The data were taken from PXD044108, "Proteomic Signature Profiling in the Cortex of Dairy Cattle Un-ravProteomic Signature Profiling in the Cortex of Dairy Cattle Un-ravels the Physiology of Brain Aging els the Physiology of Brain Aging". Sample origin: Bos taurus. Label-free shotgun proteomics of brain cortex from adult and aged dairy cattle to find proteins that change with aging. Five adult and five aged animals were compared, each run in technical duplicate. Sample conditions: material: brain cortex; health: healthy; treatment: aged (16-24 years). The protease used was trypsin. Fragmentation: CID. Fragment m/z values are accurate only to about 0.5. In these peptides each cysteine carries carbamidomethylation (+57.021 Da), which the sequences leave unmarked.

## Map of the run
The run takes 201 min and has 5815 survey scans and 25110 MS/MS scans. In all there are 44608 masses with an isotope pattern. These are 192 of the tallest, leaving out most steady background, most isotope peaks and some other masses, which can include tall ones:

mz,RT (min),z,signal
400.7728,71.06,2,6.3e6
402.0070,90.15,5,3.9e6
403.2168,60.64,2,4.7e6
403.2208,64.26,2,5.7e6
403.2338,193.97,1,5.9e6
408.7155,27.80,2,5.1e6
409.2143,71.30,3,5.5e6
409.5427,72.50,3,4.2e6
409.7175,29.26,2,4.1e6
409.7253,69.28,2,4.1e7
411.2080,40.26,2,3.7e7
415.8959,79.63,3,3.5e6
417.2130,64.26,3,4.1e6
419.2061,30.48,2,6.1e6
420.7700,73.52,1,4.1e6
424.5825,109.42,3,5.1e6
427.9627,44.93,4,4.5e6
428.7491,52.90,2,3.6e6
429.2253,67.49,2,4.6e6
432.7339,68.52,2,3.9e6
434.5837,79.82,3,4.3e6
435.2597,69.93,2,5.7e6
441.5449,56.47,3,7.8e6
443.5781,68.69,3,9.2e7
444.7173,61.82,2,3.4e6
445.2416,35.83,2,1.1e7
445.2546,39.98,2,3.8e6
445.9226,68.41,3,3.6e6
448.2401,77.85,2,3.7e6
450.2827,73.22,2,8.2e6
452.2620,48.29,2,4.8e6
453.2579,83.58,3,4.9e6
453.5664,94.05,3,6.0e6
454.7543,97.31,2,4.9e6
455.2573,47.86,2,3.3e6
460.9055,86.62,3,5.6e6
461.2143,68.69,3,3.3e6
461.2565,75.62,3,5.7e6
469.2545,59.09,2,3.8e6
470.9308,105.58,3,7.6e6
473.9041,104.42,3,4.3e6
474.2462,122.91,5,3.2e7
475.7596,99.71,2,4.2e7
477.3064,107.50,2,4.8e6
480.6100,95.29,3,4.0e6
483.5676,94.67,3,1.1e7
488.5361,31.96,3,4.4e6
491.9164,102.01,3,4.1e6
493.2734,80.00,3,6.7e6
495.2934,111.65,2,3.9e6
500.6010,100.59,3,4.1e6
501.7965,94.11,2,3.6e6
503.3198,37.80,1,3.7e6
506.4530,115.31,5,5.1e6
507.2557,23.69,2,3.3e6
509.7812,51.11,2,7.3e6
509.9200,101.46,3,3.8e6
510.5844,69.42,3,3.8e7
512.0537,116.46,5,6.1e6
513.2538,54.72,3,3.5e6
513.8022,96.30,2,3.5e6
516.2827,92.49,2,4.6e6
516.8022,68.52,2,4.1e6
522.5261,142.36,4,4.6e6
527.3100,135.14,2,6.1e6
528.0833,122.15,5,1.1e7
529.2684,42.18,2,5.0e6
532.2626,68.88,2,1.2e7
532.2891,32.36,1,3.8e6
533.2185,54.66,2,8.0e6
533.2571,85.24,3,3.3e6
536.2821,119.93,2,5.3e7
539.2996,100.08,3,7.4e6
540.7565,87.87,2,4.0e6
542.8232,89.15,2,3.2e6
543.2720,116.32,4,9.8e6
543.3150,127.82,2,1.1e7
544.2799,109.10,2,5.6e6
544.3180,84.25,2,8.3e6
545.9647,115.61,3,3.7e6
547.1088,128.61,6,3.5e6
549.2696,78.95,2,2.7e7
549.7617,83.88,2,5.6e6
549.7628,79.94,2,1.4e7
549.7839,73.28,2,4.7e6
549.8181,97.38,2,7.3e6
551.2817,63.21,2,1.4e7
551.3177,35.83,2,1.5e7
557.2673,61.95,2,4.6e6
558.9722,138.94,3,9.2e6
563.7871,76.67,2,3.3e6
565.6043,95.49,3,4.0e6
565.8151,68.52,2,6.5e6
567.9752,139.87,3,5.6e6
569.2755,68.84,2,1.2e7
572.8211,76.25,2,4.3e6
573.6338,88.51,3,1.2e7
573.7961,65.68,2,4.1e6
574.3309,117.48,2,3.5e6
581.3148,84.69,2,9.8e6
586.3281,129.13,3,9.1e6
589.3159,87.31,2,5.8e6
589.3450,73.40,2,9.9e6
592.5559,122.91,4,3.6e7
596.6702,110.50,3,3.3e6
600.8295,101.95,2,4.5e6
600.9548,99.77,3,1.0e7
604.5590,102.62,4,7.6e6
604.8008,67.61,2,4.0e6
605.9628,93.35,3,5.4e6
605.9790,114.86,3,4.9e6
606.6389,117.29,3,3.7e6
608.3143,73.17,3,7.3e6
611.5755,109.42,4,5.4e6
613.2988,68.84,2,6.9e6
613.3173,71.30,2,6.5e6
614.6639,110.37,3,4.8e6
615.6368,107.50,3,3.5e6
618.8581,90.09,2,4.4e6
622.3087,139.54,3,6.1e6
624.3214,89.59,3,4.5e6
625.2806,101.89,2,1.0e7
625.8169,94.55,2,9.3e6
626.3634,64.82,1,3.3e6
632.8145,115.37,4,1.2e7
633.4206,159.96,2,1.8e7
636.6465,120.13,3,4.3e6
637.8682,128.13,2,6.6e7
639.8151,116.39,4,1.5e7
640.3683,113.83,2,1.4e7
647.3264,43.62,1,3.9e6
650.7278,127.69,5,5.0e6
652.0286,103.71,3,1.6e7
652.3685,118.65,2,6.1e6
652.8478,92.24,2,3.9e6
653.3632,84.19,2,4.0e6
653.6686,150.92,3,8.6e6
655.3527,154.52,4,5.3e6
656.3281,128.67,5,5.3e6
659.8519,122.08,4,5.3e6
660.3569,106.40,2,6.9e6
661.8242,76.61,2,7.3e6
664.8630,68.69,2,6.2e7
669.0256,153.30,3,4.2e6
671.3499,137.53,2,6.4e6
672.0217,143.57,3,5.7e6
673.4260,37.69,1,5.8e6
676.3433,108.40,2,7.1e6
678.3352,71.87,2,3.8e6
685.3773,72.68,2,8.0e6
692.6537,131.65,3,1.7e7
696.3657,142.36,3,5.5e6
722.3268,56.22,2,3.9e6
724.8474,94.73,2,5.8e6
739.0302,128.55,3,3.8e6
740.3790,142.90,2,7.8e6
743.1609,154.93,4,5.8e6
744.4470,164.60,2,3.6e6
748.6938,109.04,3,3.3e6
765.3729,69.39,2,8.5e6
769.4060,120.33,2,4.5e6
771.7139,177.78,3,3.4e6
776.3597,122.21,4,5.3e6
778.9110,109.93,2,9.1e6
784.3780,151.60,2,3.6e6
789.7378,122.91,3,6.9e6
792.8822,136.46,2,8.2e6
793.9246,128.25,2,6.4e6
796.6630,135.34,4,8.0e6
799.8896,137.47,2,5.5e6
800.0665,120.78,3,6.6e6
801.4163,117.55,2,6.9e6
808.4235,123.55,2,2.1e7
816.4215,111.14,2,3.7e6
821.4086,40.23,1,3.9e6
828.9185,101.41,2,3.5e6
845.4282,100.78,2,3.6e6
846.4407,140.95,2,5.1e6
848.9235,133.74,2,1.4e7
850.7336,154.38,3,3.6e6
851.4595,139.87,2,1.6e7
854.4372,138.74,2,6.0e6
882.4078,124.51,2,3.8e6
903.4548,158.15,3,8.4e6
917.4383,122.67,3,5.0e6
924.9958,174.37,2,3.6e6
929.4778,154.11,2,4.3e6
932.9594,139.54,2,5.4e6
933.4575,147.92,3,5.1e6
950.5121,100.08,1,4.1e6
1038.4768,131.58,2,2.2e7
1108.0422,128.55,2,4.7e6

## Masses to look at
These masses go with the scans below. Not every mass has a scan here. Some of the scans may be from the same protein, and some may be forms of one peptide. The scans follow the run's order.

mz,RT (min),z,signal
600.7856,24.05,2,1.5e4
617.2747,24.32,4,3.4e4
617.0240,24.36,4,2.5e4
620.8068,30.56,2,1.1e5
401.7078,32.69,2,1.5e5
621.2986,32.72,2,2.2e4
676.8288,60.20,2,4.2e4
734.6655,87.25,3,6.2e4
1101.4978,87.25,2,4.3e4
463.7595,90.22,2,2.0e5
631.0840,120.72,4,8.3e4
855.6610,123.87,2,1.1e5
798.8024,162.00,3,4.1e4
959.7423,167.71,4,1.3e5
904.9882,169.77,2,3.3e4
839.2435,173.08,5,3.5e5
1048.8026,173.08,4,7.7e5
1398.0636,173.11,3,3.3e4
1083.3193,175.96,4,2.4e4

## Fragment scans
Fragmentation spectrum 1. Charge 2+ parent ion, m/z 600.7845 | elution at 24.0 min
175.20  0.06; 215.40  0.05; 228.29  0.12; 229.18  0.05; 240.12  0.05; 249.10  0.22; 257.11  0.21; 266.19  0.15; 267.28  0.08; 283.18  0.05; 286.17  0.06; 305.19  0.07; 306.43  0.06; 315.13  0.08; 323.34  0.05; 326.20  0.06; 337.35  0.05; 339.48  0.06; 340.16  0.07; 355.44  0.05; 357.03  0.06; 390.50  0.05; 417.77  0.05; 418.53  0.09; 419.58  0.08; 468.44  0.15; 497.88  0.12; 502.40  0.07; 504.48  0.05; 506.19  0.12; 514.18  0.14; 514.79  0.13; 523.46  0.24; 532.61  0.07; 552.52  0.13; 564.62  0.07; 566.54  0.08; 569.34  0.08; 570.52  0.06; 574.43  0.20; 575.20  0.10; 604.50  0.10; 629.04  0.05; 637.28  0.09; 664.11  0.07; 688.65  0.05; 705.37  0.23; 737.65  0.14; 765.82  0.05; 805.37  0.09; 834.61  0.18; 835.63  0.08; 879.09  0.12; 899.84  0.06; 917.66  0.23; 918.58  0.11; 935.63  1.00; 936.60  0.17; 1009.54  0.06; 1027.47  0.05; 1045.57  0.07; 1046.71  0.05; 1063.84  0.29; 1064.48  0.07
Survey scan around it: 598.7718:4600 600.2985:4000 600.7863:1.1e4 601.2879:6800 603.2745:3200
Top hit: HQTETGEGSVR
Chance of being right: 99%
Protein: MAP kinase-activating death domain protein (MADD, A0AAA9S059)
Ion assignments:
175.20: y1
249.10: b2-NH3
266.19: b2
339.48: a3
418.53: y4
468.44: a4 or y9(2+)
514.18: b10(2+)
532.61: y10(2+)
604.50: y6
688.65: y7-NH3
705.37: y7
834.61: y8
835.63: y8 isotope
917.66: y9-H2O
918.58: y9-H2O isotope
935.63: y9
936.60: y9 isotope
1009.54: b10-NH3
1045.57: y10-H2O
1063.84: y10

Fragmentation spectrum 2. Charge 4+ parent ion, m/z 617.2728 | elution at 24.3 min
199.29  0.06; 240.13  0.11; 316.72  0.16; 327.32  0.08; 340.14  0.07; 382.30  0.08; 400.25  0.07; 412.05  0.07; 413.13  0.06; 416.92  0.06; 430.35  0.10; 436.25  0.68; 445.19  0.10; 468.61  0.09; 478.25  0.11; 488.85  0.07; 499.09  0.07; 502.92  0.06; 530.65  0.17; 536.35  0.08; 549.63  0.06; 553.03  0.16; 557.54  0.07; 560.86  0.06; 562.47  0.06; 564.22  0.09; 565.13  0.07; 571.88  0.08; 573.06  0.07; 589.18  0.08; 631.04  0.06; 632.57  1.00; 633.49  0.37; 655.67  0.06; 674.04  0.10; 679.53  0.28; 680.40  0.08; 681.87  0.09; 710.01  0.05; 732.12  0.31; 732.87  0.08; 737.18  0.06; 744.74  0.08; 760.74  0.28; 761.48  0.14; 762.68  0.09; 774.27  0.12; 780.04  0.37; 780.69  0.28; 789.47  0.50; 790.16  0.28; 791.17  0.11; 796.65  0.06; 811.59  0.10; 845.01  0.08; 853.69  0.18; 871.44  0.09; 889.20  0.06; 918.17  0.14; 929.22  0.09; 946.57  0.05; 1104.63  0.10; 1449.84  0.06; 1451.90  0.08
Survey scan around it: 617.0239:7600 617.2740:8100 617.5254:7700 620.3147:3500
Top hit: KGEDGSGEKSEDQDDQ(+0.98)KPGSSER
Chance of being right: 55%
Next best: KGEDGSGEKSEDQDDQKPGSSER selected as M+1 - 5%
Protein: Scaffold attachment factor B (SAFB, A0AAF6DM79), if the peptide is right
Ion assignments, assuming the first:
416.92: y11(3+)
430.35: b4
478.25: y4
502.92: y9(2+)
553.03: b11(2+)
557.54: b6-NH3
632.57: y6
633.49: y6 isotope
681.87: y12(2+)
732.12: b14(2+)
760.74: y7 or b8
789.47: b15(2+)
790.16: y14(2+)
871.44: b9-NH3 or y8-H2O
918.17: b17(2+)
1104.63: b11

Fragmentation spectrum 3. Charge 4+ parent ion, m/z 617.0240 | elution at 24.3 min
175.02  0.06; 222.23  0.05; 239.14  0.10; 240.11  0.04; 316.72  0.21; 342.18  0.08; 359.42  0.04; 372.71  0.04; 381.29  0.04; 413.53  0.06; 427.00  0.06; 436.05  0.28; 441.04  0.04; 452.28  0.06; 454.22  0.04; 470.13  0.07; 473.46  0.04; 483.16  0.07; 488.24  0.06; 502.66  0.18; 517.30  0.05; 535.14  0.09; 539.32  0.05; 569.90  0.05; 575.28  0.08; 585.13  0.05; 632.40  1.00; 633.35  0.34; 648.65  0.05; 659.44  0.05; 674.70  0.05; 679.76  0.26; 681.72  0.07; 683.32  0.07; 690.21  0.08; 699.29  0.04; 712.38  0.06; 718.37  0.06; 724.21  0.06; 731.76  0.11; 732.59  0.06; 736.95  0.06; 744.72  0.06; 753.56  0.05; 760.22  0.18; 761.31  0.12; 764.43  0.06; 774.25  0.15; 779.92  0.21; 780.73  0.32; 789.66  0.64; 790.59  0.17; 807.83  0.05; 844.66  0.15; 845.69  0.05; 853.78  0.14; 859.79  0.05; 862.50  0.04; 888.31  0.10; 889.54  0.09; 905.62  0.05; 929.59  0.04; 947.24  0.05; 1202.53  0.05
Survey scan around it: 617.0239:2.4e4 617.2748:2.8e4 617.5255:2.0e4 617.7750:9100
Top hit: KGEDGSGEKSEDQDDQKPGSSER
Chance of being right: 99%
Protein: Scaffold attachment factor B (SAFB, A0AAF6DM79)
Ion assignments:
175.02: y1
316.72: y6(2+)
470.13: b5-NH3
502.66: y9(2+)
535.14: y5
632.40: y6
633.35: y6 isotope
731.76: b14(2+)
760.22: b8 or y7
779.92: y22(3+)
789.66: y14(2+) or b15(2+)
853.78: y15(2+) or b16(2+)
888.31: b9 or y8

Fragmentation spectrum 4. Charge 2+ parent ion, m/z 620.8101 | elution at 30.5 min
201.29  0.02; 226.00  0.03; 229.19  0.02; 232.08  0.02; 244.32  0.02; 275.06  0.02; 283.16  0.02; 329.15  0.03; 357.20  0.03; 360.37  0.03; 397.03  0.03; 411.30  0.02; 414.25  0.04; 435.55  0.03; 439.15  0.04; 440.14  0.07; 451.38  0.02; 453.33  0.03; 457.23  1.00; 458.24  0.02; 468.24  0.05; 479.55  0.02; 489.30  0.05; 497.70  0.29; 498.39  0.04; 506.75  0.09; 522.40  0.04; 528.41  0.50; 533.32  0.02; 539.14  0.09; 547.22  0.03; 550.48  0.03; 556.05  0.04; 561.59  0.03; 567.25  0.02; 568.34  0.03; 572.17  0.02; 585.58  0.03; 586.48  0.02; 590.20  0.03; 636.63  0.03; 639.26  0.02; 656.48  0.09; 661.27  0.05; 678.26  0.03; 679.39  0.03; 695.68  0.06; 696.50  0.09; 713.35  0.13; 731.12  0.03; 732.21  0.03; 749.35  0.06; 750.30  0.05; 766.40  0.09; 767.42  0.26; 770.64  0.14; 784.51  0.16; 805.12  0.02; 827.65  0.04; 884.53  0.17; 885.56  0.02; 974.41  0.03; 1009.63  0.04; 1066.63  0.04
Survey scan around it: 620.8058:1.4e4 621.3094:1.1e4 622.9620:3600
Top hit: LDQGGNQAPQGR
Chance of being right: 99%
Protein: Urea transporter 1 (SLC14A1, Q5QF96)
Ion assignments:
201.29: a2
229.19: b2
357.20: b3
360.37: y3
453.33: b5-H2O
457.23: y4
458.24: y4 isotope
506.75: y10(2+)
528.41: y5
568.34: b6-NH3
656.48: y6
696.50: b7-NH3
713.35: b7
766.40: b8-H2O
767.42: b8-NH3
770.64: y7
784.51: b8
827.65: y8
884.53: y9
885.56: y9 isotope
1009.63: b10
1066.63: b11

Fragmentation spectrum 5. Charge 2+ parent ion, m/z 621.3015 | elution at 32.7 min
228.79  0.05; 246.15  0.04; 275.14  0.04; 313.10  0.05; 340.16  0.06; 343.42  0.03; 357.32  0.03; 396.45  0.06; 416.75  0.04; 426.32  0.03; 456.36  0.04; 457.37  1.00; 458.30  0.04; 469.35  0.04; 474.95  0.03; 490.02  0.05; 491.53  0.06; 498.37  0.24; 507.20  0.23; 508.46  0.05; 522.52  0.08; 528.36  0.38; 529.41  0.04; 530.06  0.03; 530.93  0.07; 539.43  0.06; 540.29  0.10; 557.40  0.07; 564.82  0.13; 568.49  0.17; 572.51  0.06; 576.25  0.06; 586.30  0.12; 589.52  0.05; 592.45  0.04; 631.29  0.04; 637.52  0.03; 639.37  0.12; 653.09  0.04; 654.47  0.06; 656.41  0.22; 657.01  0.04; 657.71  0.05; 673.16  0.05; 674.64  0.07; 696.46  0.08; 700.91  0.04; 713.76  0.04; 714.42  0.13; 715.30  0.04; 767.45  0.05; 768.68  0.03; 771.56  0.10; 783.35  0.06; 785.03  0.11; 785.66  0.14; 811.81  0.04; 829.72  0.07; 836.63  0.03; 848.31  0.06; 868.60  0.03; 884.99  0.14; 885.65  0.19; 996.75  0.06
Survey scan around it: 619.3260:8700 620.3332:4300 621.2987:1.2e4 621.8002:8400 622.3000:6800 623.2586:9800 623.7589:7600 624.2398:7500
Against scan 4, this peptide measures about 0.98 Da heavier. The peaks in common include that scan's b3, y4, y5, y6 and y10(2+).
Top hit: LDQGGN(+0.98)QAPQGR
Chance of being right: 98%
Protein: Urea transporter 1 (SLC14A1, Q5QF96)
Ion assignments:
340.16: b3-NH3
357.32: b3
457.37: y4
458.30: y4 isotope
507.20: y10(2+)
528.36: y5
529.41: y5 isotope
564.82: y11(2+)
568.49: b6-H2O
586.30: b6
639.37: y6-NH3
656.41: y6
696.46: b7-H2O
714.42: b7
715.30: b7 isotope
767.45: b8-H2O
771.56: y7
785.66: b8
885.65: y9

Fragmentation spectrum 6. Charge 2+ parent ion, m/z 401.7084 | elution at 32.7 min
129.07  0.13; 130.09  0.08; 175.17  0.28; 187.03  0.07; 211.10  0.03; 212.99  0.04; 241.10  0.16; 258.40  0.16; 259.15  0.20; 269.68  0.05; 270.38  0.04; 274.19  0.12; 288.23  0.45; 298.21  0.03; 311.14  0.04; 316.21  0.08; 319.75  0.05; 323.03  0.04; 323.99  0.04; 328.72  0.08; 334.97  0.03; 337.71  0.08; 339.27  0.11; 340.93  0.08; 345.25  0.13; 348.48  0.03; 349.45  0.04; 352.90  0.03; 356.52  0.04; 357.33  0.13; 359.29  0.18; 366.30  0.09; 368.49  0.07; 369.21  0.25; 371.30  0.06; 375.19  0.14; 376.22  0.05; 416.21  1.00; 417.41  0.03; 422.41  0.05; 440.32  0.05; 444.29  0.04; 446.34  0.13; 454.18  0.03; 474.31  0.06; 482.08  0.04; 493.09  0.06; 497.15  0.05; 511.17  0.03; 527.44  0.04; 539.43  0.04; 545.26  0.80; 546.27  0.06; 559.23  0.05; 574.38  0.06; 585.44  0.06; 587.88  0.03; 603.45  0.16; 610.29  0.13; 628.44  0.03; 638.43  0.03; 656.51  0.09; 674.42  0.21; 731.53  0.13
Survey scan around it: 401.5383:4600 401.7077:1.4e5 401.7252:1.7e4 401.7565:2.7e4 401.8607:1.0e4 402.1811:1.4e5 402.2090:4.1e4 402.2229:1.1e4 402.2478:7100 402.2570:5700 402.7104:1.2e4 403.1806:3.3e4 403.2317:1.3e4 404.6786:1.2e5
Top hit: AGEEGAIR
Chance of being right: 99%
Protein: Cell adhesion molecule 1 (CADM1, A0AAA9SW30)
Ion assignments:
129.07: b2
175.17: y1
288.23: y2
337.71: y6(2+)
357.33: y7-H2O(2+)
359.29: y3
366.30: y7(2+)
369.21: b4-H2O
416.21: y4
417.41: y4 isotope
444.29: b5
497.15: b6-H2O
545.26: y5
546.27: y5 isotope
610.29: b7-H2O
628.44: b7
674.42: y6
731.53: y7

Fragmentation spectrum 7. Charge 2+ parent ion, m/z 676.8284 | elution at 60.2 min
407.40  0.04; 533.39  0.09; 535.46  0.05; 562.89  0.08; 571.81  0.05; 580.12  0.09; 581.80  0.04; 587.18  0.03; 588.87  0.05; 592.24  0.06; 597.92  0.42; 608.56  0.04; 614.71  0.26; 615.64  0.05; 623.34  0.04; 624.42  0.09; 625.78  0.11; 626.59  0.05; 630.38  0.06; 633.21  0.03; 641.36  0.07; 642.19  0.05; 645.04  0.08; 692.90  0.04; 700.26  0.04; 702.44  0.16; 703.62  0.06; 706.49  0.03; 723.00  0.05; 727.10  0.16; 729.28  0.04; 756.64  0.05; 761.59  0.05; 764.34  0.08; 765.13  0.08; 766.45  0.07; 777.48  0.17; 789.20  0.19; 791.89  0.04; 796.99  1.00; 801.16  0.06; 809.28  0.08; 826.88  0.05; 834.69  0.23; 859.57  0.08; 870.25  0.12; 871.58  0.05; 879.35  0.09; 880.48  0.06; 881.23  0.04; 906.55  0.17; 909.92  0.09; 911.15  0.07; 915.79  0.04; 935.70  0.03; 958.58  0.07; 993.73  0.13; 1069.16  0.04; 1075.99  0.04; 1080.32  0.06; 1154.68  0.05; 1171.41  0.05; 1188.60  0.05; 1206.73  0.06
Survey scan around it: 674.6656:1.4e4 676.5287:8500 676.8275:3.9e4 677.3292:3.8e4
Top hit: ASNSSENQQFLK
Chance of being right: 99%
Protein: MAP kinase-activating death domain protein (MADD, A0AAA9S059)
Ion assignments:
407.40: y3
535.46: y4
597.92: y10(2+)
777.48: y6
906.55: y7
993.73: y8
1188.60: b11-H2O
1206.73: b11

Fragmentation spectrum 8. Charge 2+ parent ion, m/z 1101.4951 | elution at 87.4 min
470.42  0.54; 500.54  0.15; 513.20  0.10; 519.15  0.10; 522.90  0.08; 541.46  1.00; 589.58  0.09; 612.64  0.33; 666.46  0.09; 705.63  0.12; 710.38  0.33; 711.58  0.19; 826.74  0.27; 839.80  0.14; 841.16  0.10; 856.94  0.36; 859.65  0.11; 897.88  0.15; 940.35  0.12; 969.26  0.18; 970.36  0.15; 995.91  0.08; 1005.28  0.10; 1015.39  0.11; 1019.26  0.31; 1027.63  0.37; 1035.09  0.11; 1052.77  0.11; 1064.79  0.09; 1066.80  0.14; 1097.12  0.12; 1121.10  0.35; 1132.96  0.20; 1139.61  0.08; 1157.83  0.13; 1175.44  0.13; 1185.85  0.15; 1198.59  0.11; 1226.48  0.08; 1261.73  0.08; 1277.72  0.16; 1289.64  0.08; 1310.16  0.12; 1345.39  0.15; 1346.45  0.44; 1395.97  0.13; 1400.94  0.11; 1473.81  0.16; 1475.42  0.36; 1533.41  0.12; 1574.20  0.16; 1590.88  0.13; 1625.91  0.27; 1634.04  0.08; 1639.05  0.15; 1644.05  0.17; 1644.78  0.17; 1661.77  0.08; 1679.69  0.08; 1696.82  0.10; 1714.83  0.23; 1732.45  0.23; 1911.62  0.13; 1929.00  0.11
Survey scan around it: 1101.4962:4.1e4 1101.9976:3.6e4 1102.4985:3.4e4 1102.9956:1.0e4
Top hit: EQSGYYECSASNDVAAPVVR
Chance of being right: 99%
Protein: Neurotrimin (NTM, Q58DA5)
Ion assignments:
470.42: y4
541.46: y5
612.64: y6
710.38: b6-H2O
826.74: y8
1027.63: y10
1175.44: b10
1185.85: y12
1590.88: b14
1644.78: b15-NH3
1661.77: b15
1714.83: b16-H2O
1929.00: b18

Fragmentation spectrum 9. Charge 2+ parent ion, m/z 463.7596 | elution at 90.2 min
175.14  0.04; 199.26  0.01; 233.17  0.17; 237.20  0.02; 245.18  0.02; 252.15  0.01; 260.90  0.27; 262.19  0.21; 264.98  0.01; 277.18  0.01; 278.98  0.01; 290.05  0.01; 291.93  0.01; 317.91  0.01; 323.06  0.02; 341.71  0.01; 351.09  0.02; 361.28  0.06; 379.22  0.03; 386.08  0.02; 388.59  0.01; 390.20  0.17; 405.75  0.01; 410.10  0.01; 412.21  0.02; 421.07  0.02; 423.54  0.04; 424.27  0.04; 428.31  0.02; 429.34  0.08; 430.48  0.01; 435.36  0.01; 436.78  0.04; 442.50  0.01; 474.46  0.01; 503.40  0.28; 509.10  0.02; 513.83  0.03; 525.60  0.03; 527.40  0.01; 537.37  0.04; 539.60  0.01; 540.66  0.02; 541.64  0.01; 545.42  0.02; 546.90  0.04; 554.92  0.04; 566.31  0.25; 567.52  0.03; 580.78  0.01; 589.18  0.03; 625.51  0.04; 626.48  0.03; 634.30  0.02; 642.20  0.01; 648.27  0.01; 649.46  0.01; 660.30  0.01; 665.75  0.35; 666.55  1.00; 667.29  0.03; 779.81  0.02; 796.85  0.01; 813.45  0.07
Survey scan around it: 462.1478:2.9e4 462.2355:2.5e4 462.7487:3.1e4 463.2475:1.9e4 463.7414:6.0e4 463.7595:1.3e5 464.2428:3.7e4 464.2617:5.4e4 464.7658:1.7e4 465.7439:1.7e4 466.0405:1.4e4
Top hit: IFYLQSR
Chance of being right: 99%
Protein: Urea transporter 1 (SLC14A1, Q5QF96)
Ion assignments:
175.14: y1
233.17: a2
245.18: y2-NH3
262.19: y2
390.20: y3
424.27: b3
503.40: y4
537.37: b4
666.55: y5
813.45: y6

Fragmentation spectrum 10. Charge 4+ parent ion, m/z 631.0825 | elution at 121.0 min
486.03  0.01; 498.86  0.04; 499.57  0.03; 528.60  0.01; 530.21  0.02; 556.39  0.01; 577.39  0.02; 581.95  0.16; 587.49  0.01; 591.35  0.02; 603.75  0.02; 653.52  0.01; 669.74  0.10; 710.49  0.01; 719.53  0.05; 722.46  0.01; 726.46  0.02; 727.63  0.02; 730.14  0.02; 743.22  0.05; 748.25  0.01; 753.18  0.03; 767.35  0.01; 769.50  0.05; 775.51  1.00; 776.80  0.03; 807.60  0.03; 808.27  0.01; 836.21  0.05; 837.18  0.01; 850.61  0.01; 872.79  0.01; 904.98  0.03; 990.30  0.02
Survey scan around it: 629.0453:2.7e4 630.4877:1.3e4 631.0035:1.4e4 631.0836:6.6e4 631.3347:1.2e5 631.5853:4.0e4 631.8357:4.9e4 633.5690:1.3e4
Top hit: TPPASLFHGYLPEN(+0.98)GVLRPEPTK
Chance of being right: 80%
Protein: Synaptopodin (SYNPO, E1BA93), if the peptide is right
Ion assignments:
498.86: y9(2+)
669.74: y12(2+)
775.51: y21(3+)
836.21: y15(2+)

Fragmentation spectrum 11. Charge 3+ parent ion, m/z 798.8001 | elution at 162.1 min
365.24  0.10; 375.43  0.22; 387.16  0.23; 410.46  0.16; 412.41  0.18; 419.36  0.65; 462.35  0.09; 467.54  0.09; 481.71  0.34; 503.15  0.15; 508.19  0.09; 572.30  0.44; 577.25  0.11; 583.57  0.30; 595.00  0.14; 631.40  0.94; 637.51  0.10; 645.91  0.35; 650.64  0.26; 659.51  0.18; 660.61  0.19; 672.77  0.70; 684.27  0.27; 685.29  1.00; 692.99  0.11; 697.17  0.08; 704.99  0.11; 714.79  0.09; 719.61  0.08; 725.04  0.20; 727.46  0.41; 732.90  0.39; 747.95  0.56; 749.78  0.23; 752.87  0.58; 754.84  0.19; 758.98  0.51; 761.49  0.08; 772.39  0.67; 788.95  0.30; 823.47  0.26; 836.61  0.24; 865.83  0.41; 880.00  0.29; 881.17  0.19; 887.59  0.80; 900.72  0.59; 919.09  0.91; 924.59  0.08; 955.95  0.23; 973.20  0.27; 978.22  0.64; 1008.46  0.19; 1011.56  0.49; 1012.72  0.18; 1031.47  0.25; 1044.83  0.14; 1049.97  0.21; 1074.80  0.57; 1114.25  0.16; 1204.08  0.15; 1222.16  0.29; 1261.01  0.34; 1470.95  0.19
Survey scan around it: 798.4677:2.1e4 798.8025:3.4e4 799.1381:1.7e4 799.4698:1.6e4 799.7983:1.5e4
Top hit: unassigned

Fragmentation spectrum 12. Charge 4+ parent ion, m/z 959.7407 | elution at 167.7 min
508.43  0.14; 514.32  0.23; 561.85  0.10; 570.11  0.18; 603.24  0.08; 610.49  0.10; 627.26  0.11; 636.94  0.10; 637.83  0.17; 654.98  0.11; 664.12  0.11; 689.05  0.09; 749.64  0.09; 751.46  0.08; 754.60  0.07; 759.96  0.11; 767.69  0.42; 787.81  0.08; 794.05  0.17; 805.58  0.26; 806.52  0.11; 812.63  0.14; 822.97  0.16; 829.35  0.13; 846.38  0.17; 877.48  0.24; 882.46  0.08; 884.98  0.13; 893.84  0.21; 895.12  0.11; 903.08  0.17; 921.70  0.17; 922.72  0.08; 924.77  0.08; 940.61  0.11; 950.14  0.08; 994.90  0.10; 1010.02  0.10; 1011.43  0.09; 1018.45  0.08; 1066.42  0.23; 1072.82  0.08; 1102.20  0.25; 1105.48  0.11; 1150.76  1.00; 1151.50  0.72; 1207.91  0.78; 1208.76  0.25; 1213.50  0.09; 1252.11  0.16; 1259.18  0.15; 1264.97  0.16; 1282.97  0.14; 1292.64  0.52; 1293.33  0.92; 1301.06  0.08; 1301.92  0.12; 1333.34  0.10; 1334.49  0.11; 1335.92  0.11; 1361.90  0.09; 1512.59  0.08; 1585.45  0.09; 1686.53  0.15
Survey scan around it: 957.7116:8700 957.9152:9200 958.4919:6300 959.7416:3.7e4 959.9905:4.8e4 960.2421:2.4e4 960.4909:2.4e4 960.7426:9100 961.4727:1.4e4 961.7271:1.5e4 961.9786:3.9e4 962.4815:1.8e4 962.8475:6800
Top hit: FQEHLQLQNLGIN(+0.98)PANIGFSTLTMESDKFICIR
Chance of being right: 10%
Next best: FQEHLQLQN(+0.98)LGINPANIGFSTLTMESDKFICIR - 5%; FQEHLQ(+0.98)LQNLGINPANIGFSTLTMESDKFICIR - 5%; FQ(+0.98)EHLQLQNLGINPANIGFSTLTMESDKFICIR - 5%
Protein: Clathrin heavy chain 1 (CLTC, P49951), if the peptide is right
Ion assignments, assuming the first:
570.11: b9(2+)
654.98: b11(2+)
767.69: y20(3+)
994.90: b18(2+)
1066.42: y18(2+)
1102.20: y19(2+)
1150.76: y20(2+)
1207.91: y21(2+)
1264.97: y22(2+)
1293.33: y23(2+)
1512.59: y12

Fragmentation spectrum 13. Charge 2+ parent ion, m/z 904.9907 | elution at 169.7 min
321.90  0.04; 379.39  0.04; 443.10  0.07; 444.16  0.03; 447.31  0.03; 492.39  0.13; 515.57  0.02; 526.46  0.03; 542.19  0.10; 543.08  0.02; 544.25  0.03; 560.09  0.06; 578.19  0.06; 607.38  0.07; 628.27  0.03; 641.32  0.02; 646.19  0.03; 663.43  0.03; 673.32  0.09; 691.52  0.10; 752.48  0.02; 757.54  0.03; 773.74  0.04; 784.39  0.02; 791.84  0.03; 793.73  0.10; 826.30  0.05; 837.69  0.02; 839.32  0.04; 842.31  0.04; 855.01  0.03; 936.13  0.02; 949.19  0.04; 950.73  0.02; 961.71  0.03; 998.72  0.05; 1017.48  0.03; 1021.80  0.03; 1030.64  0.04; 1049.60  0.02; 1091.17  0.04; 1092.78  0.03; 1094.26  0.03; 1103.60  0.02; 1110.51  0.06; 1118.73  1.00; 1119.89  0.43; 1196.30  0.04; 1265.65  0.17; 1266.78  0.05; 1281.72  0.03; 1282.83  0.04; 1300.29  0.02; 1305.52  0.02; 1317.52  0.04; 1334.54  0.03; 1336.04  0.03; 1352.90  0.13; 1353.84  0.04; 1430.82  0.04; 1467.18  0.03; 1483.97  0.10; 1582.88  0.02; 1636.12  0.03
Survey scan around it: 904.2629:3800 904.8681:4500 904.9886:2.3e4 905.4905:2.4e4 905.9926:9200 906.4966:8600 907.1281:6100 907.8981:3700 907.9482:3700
Top hit: IIVMSFPLDSVDIGFR
Chance of being right: 99%
Protein: Auxilin (DNAJC6, Q27974)
Ion assignments:
379.39: y3
492.39: y4
526.46: b5-H2O
544.25: b5
560.09: y10(2+)
607.38: y5
663.43: a6
673.32: b6-H2O
691.52: b6
793.73: y7
998.72: b9-H2O
1021.80: y9
1103.60: b10
1118.73: y10
1119.89: y10 isotope
1265.65: y11
1266.78: y11 isotope
1352.90: y12
1353.84: y12 isotope
1430.82: b13
1483.97: y13
1582.88: y14

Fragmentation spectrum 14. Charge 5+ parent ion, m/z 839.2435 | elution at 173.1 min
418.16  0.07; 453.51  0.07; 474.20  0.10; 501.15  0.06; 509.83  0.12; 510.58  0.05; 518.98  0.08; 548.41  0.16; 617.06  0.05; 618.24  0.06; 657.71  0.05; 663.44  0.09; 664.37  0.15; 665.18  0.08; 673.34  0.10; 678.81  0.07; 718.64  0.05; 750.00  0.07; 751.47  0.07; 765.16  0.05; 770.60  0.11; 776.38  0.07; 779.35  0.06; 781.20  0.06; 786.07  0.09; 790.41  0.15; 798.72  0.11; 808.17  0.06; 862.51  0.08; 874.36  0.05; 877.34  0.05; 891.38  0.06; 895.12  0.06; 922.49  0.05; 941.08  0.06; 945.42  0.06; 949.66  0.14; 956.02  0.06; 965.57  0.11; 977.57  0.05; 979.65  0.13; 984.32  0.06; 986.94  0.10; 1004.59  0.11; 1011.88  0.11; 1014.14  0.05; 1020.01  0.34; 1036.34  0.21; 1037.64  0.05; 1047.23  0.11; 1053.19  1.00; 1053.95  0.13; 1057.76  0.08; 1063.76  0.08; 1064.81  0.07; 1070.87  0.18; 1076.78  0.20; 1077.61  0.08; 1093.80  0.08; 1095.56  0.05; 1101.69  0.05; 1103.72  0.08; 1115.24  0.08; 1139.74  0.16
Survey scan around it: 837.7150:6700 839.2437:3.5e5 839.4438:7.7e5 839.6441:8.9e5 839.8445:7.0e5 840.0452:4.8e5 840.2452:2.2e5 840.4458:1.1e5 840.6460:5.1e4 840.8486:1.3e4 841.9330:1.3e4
Top hit: AVDHINTTIAPVLISSGLSVVEQEKLDNLMLDLDGTENK
Chance of being right: 90%
Protein: phosphopyruvate hydratase (ENO2, A6QR19)
Ion assignments:
548.41: y5
663.44: y6
751.47: b7
776.38: y7
891.38: y8
965.57: b9
1004.59: y9
1020.01: b29(3+)
1053.19: y29(3+) or y18(2+)
1063.76: b30(3+)
1076.78: y30(3+)

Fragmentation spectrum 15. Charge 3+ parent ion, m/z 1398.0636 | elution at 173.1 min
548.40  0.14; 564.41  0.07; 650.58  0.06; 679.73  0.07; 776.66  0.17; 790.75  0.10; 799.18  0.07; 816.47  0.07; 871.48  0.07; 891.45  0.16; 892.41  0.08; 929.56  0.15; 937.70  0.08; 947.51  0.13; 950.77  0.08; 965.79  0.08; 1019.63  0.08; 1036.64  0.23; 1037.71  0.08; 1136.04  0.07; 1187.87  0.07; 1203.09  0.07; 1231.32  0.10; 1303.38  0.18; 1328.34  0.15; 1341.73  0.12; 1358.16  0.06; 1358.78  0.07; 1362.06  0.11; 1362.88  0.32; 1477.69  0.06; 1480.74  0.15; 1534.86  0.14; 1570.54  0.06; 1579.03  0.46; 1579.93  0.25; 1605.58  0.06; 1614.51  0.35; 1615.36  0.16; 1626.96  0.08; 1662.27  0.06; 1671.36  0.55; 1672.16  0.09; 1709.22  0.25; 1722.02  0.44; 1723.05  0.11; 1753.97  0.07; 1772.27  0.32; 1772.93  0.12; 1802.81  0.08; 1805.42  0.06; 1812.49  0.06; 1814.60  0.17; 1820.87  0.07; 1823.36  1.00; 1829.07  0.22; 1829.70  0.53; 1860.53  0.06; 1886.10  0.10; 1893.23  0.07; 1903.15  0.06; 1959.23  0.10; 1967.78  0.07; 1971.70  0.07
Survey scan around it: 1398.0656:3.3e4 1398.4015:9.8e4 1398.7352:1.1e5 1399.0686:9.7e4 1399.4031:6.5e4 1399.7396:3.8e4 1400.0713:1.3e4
The same neutral mass as scan 14, at another charge and at about the same time. The peaks in common include scan 14's b9, y5, y7 and y8.
Top hit: AVDHINTTIAPVLISSGLSVVEQEKLDNLMLDLDGTENK
Chance of being right: 90%
Protein: phosphopyruvate hydratase (ENO2, A6QR19)
Ion assignments:
548.40: y5
650.58: b6
776.66: y7
891.45: y8
892.41: y8 isotope
947.51: b9-H2O
965.79: b9
1019.63: b10-NH3
1036.64: b10
1037.71: b10 isotope
1303.38: y36(3+)
1341.73: y37(3+)
1362.88: y12
1477.69: y13
1480.74: y27(2+)
1579.03: y29(2+)
1605.58: y30-H2O(2+)
1614.51: y30(2+)
1671.36: y31(2+)
1709.22: b32(2+)
1772.27: y33(2+)
1823.36: b34(2+)
1829.07: y34(2+)
1893.23: b36-H2O(2+)

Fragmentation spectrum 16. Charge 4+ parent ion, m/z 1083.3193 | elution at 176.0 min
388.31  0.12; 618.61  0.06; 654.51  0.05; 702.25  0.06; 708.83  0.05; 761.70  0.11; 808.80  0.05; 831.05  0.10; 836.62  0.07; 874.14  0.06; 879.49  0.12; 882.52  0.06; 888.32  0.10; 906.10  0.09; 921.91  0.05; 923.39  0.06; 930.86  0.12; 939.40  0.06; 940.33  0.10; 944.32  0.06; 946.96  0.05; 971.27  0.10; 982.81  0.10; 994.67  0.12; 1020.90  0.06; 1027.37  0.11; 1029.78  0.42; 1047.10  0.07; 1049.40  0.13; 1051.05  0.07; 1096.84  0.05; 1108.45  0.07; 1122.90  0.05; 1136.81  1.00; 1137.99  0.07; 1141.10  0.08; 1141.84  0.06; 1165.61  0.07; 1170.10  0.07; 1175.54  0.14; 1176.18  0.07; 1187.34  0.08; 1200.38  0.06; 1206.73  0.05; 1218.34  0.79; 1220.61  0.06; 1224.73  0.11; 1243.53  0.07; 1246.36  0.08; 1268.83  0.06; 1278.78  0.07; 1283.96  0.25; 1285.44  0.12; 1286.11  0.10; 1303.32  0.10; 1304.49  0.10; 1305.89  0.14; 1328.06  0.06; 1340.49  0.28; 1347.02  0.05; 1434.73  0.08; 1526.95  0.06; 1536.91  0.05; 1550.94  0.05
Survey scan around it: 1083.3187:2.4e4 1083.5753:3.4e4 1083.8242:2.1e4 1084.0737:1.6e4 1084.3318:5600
Top hit: SAIRDNNPVVVLENELMYGVPFELPSEAQSKDFLIPIGK selected as M+1
Chance of being right: 60%
Next best: SAIRDNNPVVVLENELMYGVPFELPSEAQ(+0.98)SKDFLIPIGK - 15%; SAIRDNNPVVVLEN(+0.98)ELMYGVPFELPSEAQSKDFLIPIGK - 5%
Protein: Pyruvate dehydrogenase E1 component subunit beta, mitochondrial (PDHB, P11966), if the peptide is right
Ion assignments, assuming the first:
761.70: b14(2+)
882.52: b16(2+)
1029.78: b18(2+)
1136.81: y21(2+)
1165.61: b11
1218.34: y22(2+)
1278.78: b12
1283.96: y23(2+)
1340.49: y24(2+)

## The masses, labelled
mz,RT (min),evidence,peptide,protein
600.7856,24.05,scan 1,HQTETGEGSVR,MADD
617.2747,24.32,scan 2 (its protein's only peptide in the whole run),KGEDGSGEKSEDQDDQ(+0.98)KPGSSER (uncertain),"SAFB, if the peptide is right (rests on one peptide)"
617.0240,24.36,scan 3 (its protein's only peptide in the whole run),KGEDGSGEKSEDQDDQKPGSSER,SAFB (rests on one peptide)
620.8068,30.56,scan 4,LDQGGNQAPQGR,SLC14A1
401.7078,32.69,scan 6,AGEEGAIR,CADM1
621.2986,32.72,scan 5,LDQGGN(+0.98)QAPQGR,SLC14A1
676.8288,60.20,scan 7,ASNSSENQQFLK,MADD
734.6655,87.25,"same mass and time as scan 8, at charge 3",EQSGYYECSASNDVAAPVVR,NTM
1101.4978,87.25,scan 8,EQSGYYECSASNDVAAPVVR,NTM
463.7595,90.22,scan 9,IFYLQSR,SLC14A1
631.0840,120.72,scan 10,TPPASLFHGYLPEN(+0.98)GVLRPEPTK (uncertain),"SYNPO, if the peptide is right"
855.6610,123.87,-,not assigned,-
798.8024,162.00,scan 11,not assigned,-
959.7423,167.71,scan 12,FQEHLQLQNLGIN(+0.98)PANIGFSTLTMESDKFICIR (only a guess),"CLTC, if the peptide is right"
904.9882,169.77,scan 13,IIVMSFPLDSVDIGFR,DNAJC6
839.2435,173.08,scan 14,AVDHINTTIAPVLISSGLSVVEQEKLDNLMLDLDGTENK,ENO2
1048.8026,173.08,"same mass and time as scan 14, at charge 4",AVDHINTTIAPVLISSGLSVVEQEKLDNLMLDLDGTENK,ENO2
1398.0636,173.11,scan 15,AVDHINTTIAPVLISSGLSVVEQEKLDNLMLDLDGTENK,ENO2
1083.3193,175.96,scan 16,SAIRDNNPVVVLENELMYGVPFELPSEAQSKDFLIPIGK selected as M+1 (uncertain),"PDHB, if the peptide is right"

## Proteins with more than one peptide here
- Scans 1 and 7: 2 peptides of MAP kinase-activating death domain protein (MADD, A0AAA9S059). These scans cover residues 754-764 and 934-945 of its 1649 residues.
- Scans 4, 5 and 9: 2 peptides of Urea transporter 1 (SLC14A1, Q5QF96). These scans cover residues 10-21 and 370-376 of its 384 residues.